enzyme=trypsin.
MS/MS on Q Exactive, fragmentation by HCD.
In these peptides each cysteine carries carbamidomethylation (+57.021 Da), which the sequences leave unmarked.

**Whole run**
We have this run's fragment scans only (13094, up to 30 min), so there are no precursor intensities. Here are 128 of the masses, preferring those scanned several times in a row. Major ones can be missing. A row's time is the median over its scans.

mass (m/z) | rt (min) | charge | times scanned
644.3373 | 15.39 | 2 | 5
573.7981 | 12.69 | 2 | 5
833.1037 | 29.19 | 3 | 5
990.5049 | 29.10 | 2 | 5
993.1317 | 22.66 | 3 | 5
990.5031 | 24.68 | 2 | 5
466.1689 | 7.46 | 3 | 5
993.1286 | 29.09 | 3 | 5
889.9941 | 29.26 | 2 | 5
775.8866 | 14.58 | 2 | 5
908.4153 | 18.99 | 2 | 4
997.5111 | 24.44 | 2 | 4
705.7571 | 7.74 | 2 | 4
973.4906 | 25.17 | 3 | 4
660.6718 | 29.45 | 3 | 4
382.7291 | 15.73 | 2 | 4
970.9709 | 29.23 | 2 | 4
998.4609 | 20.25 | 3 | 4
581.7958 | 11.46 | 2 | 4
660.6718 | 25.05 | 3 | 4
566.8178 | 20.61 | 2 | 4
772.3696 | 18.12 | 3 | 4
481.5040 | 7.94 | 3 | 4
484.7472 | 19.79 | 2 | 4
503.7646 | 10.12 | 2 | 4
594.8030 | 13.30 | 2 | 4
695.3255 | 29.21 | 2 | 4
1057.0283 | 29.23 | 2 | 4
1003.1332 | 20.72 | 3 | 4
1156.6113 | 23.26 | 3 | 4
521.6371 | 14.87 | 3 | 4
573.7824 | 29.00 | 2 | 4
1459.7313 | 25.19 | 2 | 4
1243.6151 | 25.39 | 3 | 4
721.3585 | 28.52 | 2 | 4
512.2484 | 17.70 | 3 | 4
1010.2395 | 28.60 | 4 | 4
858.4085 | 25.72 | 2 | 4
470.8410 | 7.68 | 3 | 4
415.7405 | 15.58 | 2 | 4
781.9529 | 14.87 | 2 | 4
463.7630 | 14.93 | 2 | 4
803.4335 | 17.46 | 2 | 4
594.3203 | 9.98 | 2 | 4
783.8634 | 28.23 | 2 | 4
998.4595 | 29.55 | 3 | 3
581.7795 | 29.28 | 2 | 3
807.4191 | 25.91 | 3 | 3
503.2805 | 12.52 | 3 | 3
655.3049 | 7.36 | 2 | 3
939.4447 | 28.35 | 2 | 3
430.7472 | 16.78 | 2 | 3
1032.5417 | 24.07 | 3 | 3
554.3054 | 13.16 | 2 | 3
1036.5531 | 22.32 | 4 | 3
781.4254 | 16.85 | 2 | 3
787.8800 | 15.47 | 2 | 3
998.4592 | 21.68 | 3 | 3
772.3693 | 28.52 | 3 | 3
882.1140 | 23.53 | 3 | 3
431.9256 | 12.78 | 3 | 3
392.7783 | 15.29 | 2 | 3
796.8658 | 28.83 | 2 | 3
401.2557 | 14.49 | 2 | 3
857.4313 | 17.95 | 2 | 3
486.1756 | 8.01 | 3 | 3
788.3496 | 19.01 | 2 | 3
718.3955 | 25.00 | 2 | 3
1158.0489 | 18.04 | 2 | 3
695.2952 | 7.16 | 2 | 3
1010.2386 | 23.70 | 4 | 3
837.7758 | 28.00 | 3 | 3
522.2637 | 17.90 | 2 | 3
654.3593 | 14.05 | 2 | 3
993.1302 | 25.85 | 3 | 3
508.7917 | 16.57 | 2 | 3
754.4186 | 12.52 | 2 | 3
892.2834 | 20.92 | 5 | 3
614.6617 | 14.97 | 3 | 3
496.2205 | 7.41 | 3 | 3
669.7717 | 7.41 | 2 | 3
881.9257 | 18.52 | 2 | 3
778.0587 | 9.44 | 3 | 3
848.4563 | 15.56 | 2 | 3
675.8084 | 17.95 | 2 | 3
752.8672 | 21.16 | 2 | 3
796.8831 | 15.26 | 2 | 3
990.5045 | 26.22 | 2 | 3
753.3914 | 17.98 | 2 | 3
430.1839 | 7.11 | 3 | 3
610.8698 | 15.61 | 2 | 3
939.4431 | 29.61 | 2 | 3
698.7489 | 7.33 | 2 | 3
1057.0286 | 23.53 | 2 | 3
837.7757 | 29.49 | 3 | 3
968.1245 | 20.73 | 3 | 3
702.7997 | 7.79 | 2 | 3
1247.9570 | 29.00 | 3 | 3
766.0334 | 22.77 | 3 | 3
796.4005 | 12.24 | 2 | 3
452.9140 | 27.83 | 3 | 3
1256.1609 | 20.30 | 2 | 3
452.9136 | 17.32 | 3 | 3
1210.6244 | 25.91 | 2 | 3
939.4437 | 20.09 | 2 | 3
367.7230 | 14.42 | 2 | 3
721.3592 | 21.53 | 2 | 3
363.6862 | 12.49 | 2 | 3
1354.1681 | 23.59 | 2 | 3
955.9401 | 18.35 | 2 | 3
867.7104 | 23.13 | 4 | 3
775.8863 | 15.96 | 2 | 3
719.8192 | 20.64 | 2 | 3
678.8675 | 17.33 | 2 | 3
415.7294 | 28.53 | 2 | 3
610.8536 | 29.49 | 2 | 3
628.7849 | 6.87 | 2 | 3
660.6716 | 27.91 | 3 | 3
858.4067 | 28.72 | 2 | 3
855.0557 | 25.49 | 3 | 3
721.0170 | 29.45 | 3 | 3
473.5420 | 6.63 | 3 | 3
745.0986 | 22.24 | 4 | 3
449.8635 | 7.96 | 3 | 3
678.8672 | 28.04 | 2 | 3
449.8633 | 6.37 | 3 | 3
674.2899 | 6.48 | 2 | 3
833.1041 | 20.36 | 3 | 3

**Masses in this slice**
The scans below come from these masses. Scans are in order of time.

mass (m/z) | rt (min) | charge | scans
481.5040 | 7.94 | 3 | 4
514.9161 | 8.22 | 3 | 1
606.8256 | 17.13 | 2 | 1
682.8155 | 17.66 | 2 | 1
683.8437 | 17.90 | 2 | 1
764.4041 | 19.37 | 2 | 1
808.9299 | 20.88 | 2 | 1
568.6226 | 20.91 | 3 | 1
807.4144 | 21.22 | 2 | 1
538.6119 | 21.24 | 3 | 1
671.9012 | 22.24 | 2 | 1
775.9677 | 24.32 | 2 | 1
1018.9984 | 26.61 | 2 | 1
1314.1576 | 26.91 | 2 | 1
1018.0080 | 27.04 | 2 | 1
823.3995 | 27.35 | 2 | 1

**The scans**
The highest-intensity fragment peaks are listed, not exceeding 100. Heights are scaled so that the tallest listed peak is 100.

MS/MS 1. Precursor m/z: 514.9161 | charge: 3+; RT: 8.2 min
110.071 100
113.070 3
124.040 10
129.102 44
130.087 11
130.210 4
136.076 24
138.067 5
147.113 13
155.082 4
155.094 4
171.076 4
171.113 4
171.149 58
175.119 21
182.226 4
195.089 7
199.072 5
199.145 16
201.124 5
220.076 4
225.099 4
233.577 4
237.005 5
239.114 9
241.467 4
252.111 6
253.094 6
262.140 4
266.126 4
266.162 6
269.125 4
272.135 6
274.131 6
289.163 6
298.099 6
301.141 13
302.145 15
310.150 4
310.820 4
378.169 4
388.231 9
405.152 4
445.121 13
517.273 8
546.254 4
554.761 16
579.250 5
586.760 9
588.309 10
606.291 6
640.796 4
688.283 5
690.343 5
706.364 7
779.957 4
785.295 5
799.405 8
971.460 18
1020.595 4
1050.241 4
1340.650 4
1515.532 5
Ion assignments: Imm-H at 110.071; a(2) at 171.149; y(1) at 175.119; y(9)-CH4SO at 971.460; y(10)-CH4SO^2 at 554.761; b(2) at 199.145; y(5) at 588.309; y(3) at 388.231; y(10)^2 at 586.760; y(4) at 517.273; y(7)-CH4SO at 799.405; y(2) at 289.163; y(2)-NH3 at 272.135; ATH internal at 310.150
Ranked matches: {"VVATHGDM(ox)QAEVNR": "99%"}

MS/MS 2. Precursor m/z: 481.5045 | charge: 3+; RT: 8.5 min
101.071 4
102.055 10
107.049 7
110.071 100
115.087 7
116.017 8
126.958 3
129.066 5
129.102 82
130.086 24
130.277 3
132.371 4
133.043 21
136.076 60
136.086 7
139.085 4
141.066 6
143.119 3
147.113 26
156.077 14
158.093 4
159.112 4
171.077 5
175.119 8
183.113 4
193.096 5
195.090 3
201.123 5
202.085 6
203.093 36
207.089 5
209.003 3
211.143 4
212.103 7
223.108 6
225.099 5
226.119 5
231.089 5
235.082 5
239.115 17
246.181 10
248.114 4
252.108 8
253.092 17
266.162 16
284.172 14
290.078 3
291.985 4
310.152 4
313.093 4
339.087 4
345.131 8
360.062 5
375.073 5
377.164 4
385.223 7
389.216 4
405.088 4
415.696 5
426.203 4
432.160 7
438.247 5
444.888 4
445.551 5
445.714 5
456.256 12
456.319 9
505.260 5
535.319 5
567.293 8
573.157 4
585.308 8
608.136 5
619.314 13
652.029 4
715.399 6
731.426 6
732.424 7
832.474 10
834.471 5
Ion assignments: nothing assigned
Ranked matches: not identified

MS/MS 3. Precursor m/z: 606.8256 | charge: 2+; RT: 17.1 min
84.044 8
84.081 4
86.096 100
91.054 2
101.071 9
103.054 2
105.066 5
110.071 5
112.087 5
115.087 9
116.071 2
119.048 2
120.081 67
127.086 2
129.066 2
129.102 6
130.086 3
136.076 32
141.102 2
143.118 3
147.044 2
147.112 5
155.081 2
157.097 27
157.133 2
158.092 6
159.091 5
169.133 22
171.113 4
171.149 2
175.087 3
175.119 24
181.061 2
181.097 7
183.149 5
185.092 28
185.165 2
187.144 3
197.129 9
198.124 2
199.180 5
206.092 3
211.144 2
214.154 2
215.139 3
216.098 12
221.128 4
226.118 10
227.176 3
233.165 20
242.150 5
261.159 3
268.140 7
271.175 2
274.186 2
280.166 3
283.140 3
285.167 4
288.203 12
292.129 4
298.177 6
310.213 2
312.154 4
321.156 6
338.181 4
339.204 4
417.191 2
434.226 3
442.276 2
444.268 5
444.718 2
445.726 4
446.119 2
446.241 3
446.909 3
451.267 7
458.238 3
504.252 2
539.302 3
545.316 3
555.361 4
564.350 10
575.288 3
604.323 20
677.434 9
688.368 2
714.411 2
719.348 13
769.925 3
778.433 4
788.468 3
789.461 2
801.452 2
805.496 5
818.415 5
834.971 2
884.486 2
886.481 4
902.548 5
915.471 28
Ion assignments: Imm-L/I at 86.096; b(2) at 185.092; y(8) at 915.471; a(2) at 157.097; y(1) at 175.119; y(5) at 604.323; y(6) at 719.348; y(1)-NH3 at 158.092; b(3) at 298.177; y(7) at 818.415; Imm-R-NH3 at 112.087; PVD internal at 312.154; y(8)^2 at 458.238; b(3)-H2O at 280.166; IPV internal at 310.213; y(3)-NH3 at 417.191; y(2) at 274.186
Ranked matches: {"SPIPVDGICVR": "99%"}

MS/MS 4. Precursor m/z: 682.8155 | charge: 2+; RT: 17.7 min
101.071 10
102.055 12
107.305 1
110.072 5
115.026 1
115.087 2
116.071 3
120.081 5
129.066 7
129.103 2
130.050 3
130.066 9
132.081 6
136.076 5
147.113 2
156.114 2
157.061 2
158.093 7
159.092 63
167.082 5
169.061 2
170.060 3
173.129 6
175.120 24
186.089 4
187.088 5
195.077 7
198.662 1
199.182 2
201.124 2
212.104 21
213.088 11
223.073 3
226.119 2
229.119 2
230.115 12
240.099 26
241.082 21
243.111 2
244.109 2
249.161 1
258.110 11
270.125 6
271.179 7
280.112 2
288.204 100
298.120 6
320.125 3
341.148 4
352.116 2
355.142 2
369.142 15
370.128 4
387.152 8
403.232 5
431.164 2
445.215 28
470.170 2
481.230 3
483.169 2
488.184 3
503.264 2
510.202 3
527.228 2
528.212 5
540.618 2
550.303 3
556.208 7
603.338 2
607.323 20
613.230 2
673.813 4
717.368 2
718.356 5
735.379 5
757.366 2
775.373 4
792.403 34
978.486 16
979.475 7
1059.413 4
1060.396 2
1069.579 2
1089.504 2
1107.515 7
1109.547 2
Ion assignments: y(2) at 288.204; Imm-W at 159.092; y(7) at 792.403; b(2)-H2O at 240.099; y(1) at 175.120; b(2)-NH3 at 241.082; y(5) at 607.323; y(8) at 978.486; b(3)-H2O at 369.142; Imm-E at 102.055; a(2) at 230.115; b(2) at 258.110; a(1) at 101.071; b(3) at 387.152; b(4)-NH3 at 556.208; y(1)-NH3 at 158.093; y(2)-NH3 at 271.179; Imm-F at 120.081; y(6)-NH3 at 718.356; y(3) at 403.232; y(6) at 735.379; p-H2O^2 at 673.813; b(3)-NH3 at 370.128; GQ internal at 186.089; b(9)-H2O at 1059.413; y(7)-NH3 at 775.373; y(4) at 550.303; GFD internal at 320.125; y(8)-NH3^2 at 481.230; DL-CO internal at 201.124; y(6)-H2O at 717.368; GQG internal at 243.111; WG internal at 244.109; b(5)-NH3 at 613.230; b(9)-NH3 at 1060.396; DL internal at 229.119
Ranked matches: {"QEEWGQGFDLR": "99%"}

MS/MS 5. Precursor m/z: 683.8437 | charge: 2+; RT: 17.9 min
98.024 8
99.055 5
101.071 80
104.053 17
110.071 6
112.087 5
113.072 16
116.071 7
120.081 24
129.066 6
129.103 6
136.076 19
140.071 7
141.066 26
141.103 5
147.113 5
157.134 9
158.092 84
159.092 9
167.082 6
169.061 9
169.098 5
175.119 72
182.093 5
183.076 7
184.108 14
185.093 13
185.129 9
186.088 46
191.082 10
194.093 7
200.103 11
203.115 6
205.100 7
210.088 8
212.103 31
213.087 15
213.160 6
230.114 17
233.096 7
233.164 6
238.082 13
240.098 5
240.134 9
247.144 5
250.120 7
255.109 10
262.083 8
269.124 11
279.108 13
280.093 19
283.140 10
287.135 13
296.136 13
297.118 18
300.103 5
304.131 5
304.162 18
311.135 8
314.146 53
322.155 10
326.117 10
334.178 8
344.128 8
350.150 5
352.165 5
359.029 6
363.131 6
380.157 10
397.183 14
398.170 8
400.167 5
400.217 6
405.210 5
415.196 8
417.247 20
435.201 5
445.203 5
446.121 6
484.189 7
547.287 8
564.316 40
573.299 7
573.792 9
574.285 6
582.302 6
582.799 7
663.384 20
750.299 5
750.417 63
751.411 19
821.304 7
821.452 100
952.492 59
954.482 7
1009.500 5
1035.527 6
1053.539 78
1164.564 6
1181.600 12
Ion assignments: y(7) at 821.452; a(2) at 158.092; Imm-Q at 101.071; y(9) at 1053.539; y(1) at 175.119; y(6) at 750.417; y(8) at 952.492; b(3) at 314.146; b(2) at 186.088; y(4) at 564.316; QT-H2O internal at 212.103; Imm-F at 120.081; y(3) at 417.247; y(5) at 663.384; b(3)-NH3 at 297.118; y(2) at 304.162; Imm-M at 104.053; QT internal at 230.114; b(4)-H2O at 397.183; b(3)-H2O at 296.136; y(2)-NH3 at 287.135; y(10) at 1181.600; AQ internal at 200.103; b(2)-NH3 at 169.061; b(4) at 415.196; y(4)-NH3 at 547.287; SVF internal at 334.178; b(4)-NH3 at 398.170; TM internal at 233.096; y(10)-H2O^2 M+1 at 582.799; TM-CO internal at 205.100; y(10)-H2O^2 at 582.302; y(3)-NH3 at 400.217; y(9)-H2O at 1035.527; y(10)-NH3 at 1164.564; VF internal at 247.144; Imm-R-NH3 at 112.087; TMA internal at 304.131
Ranked matches: {"NAQTMASVFIER": "99%"}

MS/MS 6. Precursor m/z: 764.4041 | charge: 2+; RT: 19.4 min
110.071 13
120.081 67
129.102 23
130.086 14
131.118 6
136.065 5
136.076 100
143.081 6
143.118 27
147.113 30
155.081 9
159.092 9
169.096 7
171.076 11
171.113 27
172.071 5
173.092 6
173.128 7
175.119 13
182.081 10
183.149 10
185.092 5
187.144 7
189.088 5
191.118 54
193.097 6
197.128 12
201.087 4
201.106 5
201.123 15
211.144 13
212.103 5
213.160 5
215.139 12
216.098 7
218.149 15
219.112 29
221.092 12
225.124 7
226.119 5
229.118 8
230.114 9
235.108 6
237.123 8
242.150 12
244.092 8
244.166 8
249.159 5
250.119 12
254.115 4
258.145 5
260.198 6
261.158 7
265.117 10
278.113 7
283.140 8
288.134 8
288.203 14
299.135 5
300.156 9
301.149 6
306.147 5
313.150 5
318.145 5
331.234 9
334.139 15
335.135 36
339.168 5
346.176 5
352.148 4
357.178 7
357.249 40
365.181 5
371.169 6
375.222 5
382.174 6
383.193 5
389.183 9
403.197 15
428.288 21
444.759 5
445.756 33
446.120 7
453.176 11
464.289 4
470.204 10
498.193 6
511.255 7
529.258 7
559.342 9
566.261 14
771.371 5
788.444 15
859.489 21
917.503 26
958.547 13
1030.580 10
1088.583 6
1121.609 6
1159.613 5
Ion assignments: Imm-Y at 136.076; Imm-F at 120.081; a(2) at 191.118; y(1) at 147.113; b(2) at 219.112; y(1)-H2O at 129.102; y(8) at 859.489; y(2)-NH3 at 201.123; STY-H2O internal at 334.139; y(2) at 218.149; y(7) at 788.444; y(1)-NH3 at 130.086; y(9) at 958.547; DIA internal at 300.156; b(4)-H2O at 389.183; y(3) at 331.234; y(5) at 559.342; ATQ-H2O internal at 283.140; b(3)-H2O at 288.134; QLD internal at 357.178; ATQ internal at 301.149; y(10) at 1121.609; b(3) at 306.147; STY internal at 352.148
Ranked matches: {"AFSTYVATQLDIAK": "99%"}

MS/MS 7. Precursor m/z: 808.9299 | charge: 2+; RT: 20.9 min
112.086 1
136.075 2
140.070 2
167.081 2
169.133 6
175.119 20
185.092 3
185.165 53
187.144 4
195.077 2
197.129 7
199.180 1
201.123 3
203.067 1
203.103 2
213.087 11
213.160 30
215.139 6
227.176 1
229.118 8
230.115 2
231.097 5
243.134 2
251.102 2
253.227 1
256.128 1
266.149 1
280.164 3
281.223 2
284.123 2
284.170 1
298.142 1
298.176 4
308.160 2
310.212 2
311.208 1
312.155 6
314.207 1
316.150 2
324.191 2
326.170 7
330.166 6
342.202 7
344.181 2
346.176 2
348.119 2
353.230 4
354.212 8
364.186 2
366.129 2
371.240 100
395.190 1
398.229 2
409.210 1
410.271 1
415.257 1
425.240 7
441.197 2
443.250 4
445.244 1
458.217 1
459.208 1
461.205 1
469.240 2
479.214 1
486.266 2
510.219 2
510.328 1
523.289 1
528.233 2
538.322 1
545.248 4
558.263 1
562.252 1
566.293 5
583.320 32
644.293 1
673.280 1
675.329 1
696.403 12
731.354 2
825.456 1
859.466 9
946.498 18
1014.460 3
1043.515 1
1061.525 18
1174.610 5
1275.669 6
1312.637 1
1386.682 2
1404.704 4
Ion assignments: y(3) at 371.240; a(2) at 185.165; y(5) at 583.320; b(2) at 213.160; y(1) at 175.119; y(9) at 1061.525; y(8) at 946.498; y(6) at 696.403; PD internal at 213.087; y(7) at 859.466; VE internal at 229.118; y(3)-NH3 at 354.212; b(3) at 342.202; IPD internal at 326.170; PV internal at 197.129; b(4)-H2O at 425.240; PV-CO internal at 169.133; DPV internal at 312.155; TL internal at 215.139; VET internal at 330.166; y(10) at 1174.610; y(5)-NH3 at 566.293; ET internal at 231.097; TL-CO internal at 187.144; b(4) at 443.250; y(3)-H2O at 353.230; y(12) at 1404.704; PD-CO internal at 185.092; VE-CO internal at 201.123; DSY-H2O internal at 348.119; Imm-Y at 136.075; ET-CO internal at 203.103; ETL internal at 344.181; DSY internal at 366.129; SY internal at 251.102; b(3)-H2O at 324.191; y(4) at 486.266; y(4)-NH3 at 469.240; SYI-H2O internal at 346.176; LDS internal at 316.150; y(12)-H2O at 1386.682; SYI internal at 364.186; y(9)-H2O at 1043.515; b(5)-H2O at 538.322; LDSY internal at 479.214; PDPV internal at 409.210; ETLD internal at 459.208; a(4) at 415.257; DS internal at 203.067; a(3) at 314.207; Imm-R-NH3 at 112.086; LDS-H2O internal at 298.142
Ranked matches: {"LVETLDSYIPDPVR": "99%"}

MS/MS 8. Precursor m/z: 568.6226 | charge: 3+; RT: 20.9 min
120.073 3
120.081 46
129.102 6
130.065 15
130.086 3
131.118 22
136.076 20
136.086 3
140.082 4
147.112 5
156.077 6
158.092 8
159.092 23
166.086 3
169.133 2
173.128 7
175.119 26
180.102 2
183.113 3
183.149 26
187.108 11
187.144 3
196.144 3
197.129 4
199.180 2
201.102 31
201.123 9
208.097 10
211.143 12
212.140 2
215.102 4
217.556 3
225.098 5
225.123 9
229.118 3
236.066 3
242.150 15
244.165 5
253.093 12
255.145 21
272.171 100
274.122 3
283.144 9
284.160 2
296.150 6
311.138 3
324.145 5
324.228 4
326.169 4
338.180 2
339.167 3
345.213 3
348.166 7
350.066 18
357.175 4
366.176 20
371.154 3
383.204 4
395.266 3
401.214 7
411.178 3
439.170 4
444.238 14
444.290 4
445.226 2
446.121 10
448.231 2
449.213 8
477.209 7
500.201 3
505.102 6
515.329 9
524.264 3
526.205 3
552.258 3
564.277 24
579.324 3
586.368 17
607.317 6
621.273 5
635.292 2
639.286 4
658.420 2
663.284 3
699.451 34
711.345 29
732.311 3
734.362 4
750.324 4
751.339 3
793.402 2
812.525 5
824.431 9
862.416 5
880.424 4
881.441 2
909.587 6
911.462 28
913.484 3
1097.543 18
Ion assignments: y(2) at 272.171; Imm-F at 120.081; y(5) at 711.345; y(7) at 911.462; y(1) at 175.119; y(4) at 564.277; Imm-W at 159.092; y(2)-NH3 at 255.145; LDH internal at 366.176; Imm-Y at 136.076; y(8) at 1097.543; b(2) at 242.150; DH internal at 253.093; b(2)-NH3 at 225.123; y(6) at 824.431; FY-CO internal at 283.144; SI internal at 201.123; y(1)-NH3 at 158.092; y(3) at 401.214; SI-CO internal at 173.128; b(5) at 607.317; HW-CO internal at 296.150; HW internal at 324.145; b(7)-H2O at 862.416; DH-CO internal at 225.098; b(7) at 880.424; y(3)-H2O at 383.204; DHW internal at 439.170; QLD internal at 357.175; SI-H2O internal at 183.113; a(5) at 579.324; HWSI internal at 524.264; LDHW internal at 552.258; LD internal at 229.118; DHWS internal at 526.205; FY internal at 311.138; HWS internal at 411.178; b(6) at 793.402
Ranked matches: {"LQLDHWSIFYEPR": "99%"}

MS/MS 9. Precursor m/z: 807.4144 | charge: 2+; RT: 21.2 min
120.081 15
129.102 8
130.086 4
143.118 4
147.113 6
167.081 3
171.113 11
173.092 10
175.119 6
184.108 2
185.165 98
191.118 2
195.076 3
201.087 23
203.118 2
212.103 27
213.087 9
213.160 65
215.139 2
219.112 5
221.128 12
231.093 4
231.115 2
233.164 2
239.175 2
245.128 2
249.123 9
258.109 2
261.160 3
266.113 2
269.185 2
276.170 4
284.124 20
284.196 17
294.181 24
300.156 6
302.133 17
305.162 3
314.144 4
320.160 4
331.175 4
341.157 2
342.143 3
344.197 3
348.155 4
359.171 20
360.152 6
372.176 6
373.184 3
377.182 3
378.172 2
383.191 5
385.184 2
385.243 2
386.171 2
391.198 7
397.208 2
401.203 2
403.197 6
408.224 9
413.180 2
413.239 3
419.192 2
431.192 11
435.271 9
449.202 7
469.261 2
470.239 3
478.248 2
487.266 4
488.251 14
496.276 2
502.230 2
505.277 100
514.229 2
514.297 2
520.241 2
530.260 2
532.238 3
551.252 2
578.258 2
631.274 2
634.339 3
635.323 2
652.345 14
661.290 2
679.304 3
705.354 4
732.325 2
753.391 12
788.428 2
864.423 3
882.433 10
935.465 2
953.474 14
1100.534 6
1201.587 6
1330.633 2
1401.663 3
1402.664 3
Ion assignments: y(4) at 505.277; a(2) at 185.165; b(2) at 213.160; PN internal at 212.103; y(2) at 294.181; AE internal at 201.087; AET-H2O internal at 284.124; FPN internal at 359.171; b(3) at 284.196; AET internal at 302.133; Imm-F at 120.081; y(5) at 652.345; y(4)-NH3 at 488.251; y(8) at 953.474; TF-CO internal at 221.128; y(6) at 753.391; VA internal at 171.113; y(7) at 882.433; AE-CO internal at 173.092; y(3) at 408.224; TF internal at 249.123; y(1)-H2O at 129.102; y(3)-NH3 at 391.198; AETF internal at 449.202; y(1) at 147.113; VAE internal at 300.156; y(9) at 1100.534; y(10) at 1201.587; FA internal at 219.112; y(2)-H2O at 276.170; VA-CO internal at 143.118; y(1)-NH3 at 130.086; TFA internal at 320.160; FAE internal at 348.155; y(4)-H2O at 487.266; y(12) M+1 at 1402.664; y(7)-H2O at 864.423; b(4) at 413.239; y(12) at 1401.663; PN-CO internal at 184.108; y(5)-NH3 at 635.323; a(4) at 385.243; FA-CO internal at 191.118; FP internal at 245.128; b(5)-H2O at 496.276; TF-H2O internal at 231.115; y(11) at 1330.633; VAET internal at 401.203; y(8)-H2O at 935.465
Ranked matches: {"IVAETFAETFPNFK": "99%"}

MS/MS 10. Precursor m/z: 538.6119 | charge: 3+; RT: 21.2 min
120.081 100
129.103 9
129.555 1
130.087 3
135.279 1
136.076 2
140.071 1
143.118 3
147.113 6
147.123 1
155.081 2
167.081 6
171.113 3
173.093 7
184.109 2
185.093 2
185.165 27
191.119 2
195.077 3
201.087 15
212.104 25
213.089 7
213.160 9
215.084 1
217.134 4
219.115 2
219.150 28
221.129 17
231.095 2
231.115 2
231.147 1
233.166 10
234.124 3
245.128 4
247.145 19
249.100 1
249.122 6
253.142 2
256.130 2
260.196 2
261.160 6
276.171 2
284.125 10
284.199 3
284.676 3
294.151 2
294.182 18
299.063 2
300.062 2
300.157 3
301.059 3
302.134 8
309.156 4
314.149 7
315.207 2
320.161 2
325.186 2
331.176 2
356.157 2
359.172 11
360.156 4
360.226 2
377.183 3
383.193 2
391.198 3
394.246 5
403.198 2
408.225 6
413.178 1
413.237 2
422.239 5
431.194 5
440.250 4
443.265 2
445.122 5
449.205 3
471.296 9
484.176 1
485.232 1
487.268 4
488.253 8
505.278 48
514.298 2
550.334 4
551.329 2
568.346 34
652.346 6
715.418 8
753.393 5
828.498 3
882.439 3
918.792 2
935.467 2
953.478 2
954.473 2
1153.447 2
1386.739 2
Same neutral mass as scan 9, at another charge and at about the same time. The peaks in common include that scan's y(1), y(2), y(3), y(4), y(5), y(6), y(7) and y(8).
Ion assignments: Imm-F at 120.081; y(4) at 505.278; a(2) at 185.165; y(2) at 294.182; FPN internal at 359.172; AET-H2O internal at 284.125; y(1)-H2O at 129.103; b(2) at 213.160; AET internal at 302.134; y(4)-NH3 at 488.253; y(1) at 147.113; y(5) at 652.346; y(3) at 408.225; y(6) at 753.393; y(4)-H2O at 487.268; AETF internal at 449.205; y(1)-NH3 at 130.087; y(3)-NH3 at 391.198; VAE internal at 300.157; y(7) at 882.439; b(3) at 284.199; TFA internal at 320.161; y(2)-H2O at 276.171; y(8)-H2O at 935.467; y(4)^2 at 253.142; y(8) at 953.478; b(4) at 413.237
Ranked matches: {"IVAETFAETFPNFK": "99%"}

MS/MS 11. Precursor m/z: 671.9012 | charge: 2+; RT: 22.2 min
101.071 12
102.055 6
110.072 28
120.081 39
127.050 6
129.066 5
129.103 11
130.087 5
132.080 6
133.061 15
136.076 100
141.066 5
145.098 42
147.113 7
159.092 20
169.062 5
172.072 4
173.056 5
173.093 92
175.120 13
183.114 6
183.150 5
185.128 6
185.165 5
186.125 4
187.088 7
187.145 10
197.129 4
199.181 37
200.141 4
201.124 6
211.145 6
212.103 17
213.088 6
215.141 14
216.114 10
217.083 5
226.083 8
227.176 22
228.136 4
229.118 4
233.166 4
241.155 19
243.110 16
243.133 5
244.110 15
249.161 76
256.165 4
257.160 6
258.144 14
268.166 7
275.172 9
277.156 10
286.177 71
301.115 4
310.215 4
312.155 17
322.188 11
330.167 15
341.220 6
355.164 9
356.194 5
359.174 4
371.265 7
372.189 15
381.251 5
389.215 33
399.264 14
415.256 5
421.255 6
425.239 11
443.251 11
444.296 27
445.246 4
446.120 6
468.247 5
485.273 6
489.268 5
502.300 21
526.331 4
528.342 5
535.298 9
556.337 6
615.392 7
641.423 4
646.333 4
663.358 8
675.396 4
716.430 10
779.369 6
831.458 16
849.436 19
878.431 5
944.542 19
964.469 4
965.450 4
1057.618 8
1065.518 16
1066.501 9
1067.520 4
Ion assignments: b(2) at 173.093; b(3) at 286.177; a(2) at 145.098; y(3) at 389.215; y(4) at 502.300; y(8) at 944.542; LDT-H2O internal at 312.155; y(7) at 831.458; LDT internal at 330.167; y(3)-NH3 at 372.189; b(4) at 399.264; y(2)-NH3 at 258.144; Imm-Q at 101.071; ILDT internal at 443.251; y(1)-H2O at 129.103; y(6) at 716.430; y(2) at 275.172; y(9) at 1057.618; b(3)-H2O at 268.166; a(4) at 371.265; y(1) at 147.113; y(4)-NH3 at 485.273; y(2)-H2O at 257.160; ILN internal at 341.220; b(4)-H2O at 381.251; y(1)-NH3 at 130.087; LNQ internal at 356.194
Ranked matches: {"TAIILDTILNQK": "99%"}
Likely also present: YITDWQNVFR (2+), giving y(1) at 175.120; b(2) at 277.156; y(2) at 322.188; y(3) at 421.255; y(4) at 535.298; y(5) at 663.358; y(6) at 849.436; y(7) at 964.469; y(8) at 1065.518

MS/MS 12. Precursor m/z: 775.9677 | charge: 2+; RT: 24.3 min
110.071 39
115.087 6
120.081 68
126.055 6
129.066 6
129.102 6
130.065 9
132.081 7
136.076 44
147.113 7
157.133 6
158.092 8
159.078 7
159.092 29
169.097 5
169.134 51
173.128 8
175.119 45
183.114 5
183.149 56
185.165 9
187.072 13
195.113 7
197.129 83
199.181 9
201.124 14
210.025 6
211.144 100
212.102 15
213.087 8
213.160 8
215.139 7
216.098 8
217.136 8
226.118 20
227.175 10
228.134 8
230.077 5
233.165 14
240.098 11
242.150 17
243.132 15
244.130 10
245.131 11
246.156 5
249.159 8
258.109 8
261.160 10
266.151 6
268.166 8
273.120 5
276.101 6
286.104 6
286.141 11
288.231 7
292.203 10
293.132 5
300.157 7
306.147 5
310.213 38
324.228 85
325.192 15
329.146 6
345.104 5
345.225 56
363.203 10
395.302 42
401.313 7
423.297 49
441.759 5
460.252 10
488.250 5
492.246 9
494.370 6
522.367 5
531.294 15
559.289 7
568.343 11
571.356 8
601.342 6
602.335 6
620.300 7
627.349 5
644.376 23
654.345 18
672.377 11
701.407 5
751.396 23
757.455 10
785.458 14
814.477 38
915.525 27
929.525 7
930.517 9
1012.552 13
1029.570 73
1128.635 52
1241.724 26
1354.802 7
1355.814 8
Ion assignments: PLL internal at 324.228; b(2) at 197.129; y(10) at 1029.570; y(3) at 345.225; y(11) at 1128.635; a(2) at 169.134; b(4) at 423.297; y(1) at 175.119; a(4) at 395.302; b(3) at 310.213; y(8) at 814.477; y(9) at 915.525; y(12) at 1241.724; y(6) at 644.376; y(5) at 531.294; y(10)-NH3 at 1012.552; ADV internal at 286.141; y(4) at 460.252; y(7) at 757.455; b(3)-H2O at 292.203; y(1)-NH3 at 158.092; y(13) M+1 at 1355.814; y(13) at 1354.802; LAD internal at 300.157; a(5) at 494.370; NTG internal at 273.120; y(2) at 246.156; b(5) at 522.367; y(6)-NH3 at 627.349
Ranked matches: {"VPLLVNTGLLADVAR": "99%"}

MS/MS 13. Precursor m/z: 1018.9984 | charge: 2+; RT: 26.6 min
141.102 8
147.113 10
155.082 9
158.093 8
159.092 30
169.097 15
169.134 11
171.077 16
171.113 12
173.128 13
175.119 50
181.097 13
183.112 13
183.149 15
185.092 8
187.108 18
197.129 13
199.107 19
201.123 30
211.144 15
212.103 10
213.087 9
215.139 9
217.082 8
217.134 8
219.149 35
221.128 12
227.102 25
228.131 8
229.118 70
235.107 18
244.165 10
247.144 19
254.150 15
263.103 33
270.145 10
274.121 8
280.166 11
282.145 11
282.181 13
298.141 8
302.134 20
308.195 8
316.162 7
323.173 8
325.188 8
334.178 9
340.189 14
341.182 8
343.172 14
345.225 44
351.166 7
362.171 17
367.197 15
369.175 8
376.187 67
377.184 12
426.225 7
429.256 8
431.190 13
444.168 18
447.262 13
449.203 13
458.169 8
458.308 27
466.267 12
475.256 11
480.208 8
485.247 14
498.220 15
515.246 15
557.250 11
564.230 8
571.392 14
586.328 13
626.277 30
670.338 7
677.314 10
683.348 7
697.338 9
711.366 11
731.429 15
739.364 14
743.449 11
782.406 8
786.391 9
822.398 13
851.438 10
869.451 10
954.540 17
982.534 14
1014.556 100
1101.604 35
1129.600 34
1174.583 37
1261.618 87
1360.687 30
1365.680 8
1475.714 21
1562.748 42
Ion assignments: y(8) at 1014.556; y(10) at 1261.618; b(2) at 229.118; b(3) at 376.187; y(1) at 175.119; y(3) at 345.225; y(13) at 1562.748; y(9) at 1174.583; FV-CO internal at 219.149; DF internal at 263.103; y(11) at 1360.687; Imm-W at 159.092; a(2) at 201.123; y(4) at 458.308; y(12) at 1475.714; VSD internal at 302.134; FV internal at 247.144; VS internal at 187.108; CPW internal at 444.168; DF-CO internal at 235.107; DFV internal at 362.171; y(6) at 731.429; VS-H2O internal at 169.097; y(5) at 571.392; DFVS internal at 449.203; a(4) at 447.262; y(14)-H2O^2 at 822.398; IG internal at 171.113; b(4) at 475.256; PWCI internal at 557.250; b(6) at 677.314; FVS internal at 334.178; y(1)-NH3 at 158.093; CI internal at 274.121; PWCII internal at 670.338
Ranked matches: {"IDFVSDVSCPWCIIGLR": "99%"}

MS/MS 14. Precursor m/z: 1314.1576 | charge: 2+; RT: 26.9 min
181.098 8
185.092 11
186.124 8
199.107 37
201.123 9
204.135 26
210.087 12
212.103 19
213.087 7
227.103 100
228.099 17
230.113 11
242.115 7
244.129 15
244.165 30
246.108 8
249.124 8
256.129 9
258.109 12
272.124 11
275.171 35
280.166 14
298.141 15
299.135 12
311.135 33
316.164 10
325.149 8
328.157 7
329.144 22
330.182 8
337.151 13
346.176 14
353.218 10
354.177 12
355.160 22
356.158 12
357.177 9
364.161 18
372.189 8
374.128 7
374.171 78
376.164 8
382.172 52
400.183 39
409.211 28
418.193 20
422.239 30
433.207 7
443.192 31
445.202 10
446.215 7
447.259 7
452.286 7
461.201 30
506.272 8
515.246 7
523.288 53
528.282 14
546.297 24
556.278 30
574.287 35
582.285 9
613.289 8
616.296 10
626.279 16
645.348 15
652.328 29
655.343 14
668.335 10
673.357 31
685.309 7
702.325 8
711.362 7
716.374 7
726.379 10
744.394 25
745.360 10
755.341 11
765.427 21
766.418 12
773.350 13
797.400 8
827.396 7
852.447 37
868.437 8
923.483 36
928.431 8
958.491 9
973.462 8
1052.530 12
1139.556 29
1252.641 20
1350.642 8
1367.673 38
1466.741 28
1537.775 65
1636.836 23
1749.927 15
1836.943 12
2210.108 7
Ion assignments: PEF internal at 374.171; y(15) at 1537.775; y(5) at 523.288; b(5)-H2O at 400.183; y(13) at 1367.673; y(8) at 852.447; y(9) at 923.483; PEFSL internal at 574.287; y(3) at 275.171; PEFSLV internal at 673.357; y(4) at 422.239; PEFS internal at 461.201; y(11) at 1139.556; y(6) at 652.328; y(14) at 1466.741; y(2) at 204.135; y(16) at 1636.836; b(4)-H2O at 329.144; y(12) at 1252.641; b(5) at 418.193; b(3)-H2O at 228.099; b(7)-H2O at 626.279; y(17) at 1749.927; APE internal at 298.141; b(8)-H2O at 773.350; y(18) at 1836.943; PEF-H2O internal at 356.158; y(10) at 1052.530; STAP internal at 357.177; y(2)-H2O at 186.124; b(3) at 246.108; b(10)-H2O at 973.462; y(13)-NH3 at 1350.642; b(6) at 515.246; y(21) at 2210.108; FSLV internal at 447.259
Ranked matches: {"TGSTAPEFSLVAVDLSEASLETFAGK": "99%"}

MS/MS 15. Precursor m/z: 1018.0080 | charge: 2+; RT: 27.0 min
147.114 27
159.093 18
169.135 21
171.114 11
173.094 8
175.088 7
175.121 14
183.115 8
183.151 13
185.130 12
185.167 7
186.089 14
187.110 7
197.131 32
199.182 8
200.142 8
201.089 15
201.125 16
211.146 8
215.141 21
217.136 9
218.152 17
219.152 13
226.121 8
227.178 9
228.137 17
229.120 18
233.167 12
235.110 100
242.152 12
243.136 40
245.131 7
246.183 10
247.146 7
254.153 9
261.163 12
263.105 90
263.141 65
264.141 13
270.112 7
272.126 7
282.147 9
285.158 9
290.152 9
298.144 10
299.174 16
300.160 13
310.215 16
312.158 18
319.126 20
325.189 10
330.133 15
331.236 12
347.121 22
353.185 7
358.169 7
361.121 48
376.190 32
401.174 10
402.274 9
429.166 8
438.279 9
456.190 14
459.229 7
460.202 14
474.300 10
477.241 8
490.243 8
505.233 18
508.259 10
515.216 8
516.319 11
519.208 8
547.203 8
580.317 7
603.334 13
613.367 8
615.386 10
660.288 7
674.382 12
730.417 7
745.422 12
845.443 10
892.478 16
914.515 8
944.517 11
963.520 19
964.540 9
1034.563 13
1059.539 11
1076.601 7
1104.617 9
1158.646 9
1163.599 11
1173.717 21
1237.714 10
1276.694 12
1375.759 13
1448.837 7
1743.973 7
Ion assignments: b(3) at 361.121; y(1) at 147.114; y(9) at 963.520; Imm-W at 159.093; y(8) at 892.478; b(2) at 201.089; y(13) at 1375.759; y(5) at 603.334; y(10) at 1034.563; y(6) at 674.382; y(12) at 1276.694; y(7) at 745.422; y(11) at 1163.599; y(2) at 246.183; y(4) at 474.300; a(2) at 173.094; b(4) at 547.203; a(4) at 519.208; b(5) at 660.288
Ranked matches: {"AECWIVLEAAFAAEEVVK": "90%"}

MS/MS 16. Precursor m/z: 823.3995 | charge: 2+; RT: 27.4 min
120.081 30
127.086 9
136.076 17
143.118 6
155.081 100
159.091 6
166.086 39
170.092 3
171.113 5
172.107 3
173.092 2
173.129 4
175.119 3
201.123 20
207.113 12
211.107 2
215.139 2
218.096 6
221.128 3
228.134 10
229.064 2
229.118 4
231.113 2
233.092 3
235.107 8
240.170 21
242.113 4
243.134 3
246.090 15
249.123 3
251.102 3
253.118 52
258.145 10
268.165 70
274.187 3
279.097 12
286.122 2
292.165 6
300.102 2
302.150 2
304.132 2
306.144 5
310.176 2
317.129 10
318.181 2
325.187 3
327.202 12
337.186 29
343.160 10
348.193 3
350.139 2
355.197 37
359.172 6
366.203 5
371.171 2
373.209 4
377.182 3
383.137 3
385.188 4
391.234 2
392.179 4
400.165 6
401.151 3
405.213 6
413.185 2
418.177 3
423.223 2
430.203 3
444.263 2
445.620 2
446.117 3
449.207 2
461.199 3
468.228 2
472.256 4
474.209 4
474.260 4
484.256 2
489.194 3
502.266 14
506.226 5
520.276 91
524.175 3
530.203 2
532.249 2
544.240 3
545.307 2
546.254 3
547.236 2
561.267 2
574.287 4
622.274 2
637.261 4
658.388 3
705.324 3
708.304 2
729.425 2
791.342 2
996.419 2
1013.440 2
Ion assignments: y(5) at 520.276; GIP internal at 268.165; y(2) at 253.118; y(1) at 166.086; PGLS internal at 355.197; Imm-F at 120.081; Imm-Y at 136.076; y(5)-H2O at 502.266; b(2) at 279.097; GLS internal at 258.145; DLN internal at 343.160; NMA internal at 317.129; y(2)-H2O at 235.107; LNM internal at 359.172; y(4)-H2O at 405.213; b(4) at 506.226; y(3) at 366.203; TFG internal at 306.144; b(5) at 637.261; b(3) at 392.179; a(2) at 251.102; GIPG internal at 325.187; ATFG internal at 377.182; y(3)-H2O at 348.193; b(4)-NH3 at 489.194; NMAT internal at 418.177; y(4) at 423.223; MAT-H2O internal at 286.122; b(9)-NH3 at 996.419; b(9) at 1013.440; MAT internal at 304.132; b(6) at 708.304; FGI internal at 318.181; b(7)-H2O at 791.342
Ranked matches: {"YDLNMATFGIPGLSF": "99%"}

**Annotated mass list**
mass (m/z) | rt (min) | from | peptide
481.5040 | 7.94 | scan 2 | unknown
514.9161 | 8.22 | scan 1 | VVATHGDM(ox)QAEVNR
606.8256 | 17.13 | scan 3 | SPIPVDGICVR
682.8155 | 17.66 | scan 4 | QEEWGQGFDLR
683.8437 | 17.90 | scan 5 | NAQTMASVFIER
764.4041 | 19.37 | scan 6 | AFSTYVATQLDIAK
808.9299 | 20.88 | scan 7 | LVETLDSYIPDPVR
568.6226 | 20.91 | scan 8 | LQLDHWSIFYEPR
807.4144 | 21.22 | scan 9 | IVAETFAETFPNFK
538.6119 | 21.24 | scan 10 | IVAETFAETFPNFK
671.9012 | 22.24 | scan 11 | TAIILDTILNQK
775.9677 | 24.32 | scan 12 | VPLLVNTGLLADVAR
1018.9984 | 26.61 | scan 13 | IDFVSDVSCPWCIIGLR
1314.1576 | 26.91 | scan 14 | TGSTAPEFSLVAVDLSEASLETFAGK
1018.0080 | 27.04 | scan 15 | AECWIVLEAAFAAEEVVK
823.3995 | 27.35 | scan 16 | YDLNMATFGIPGLSF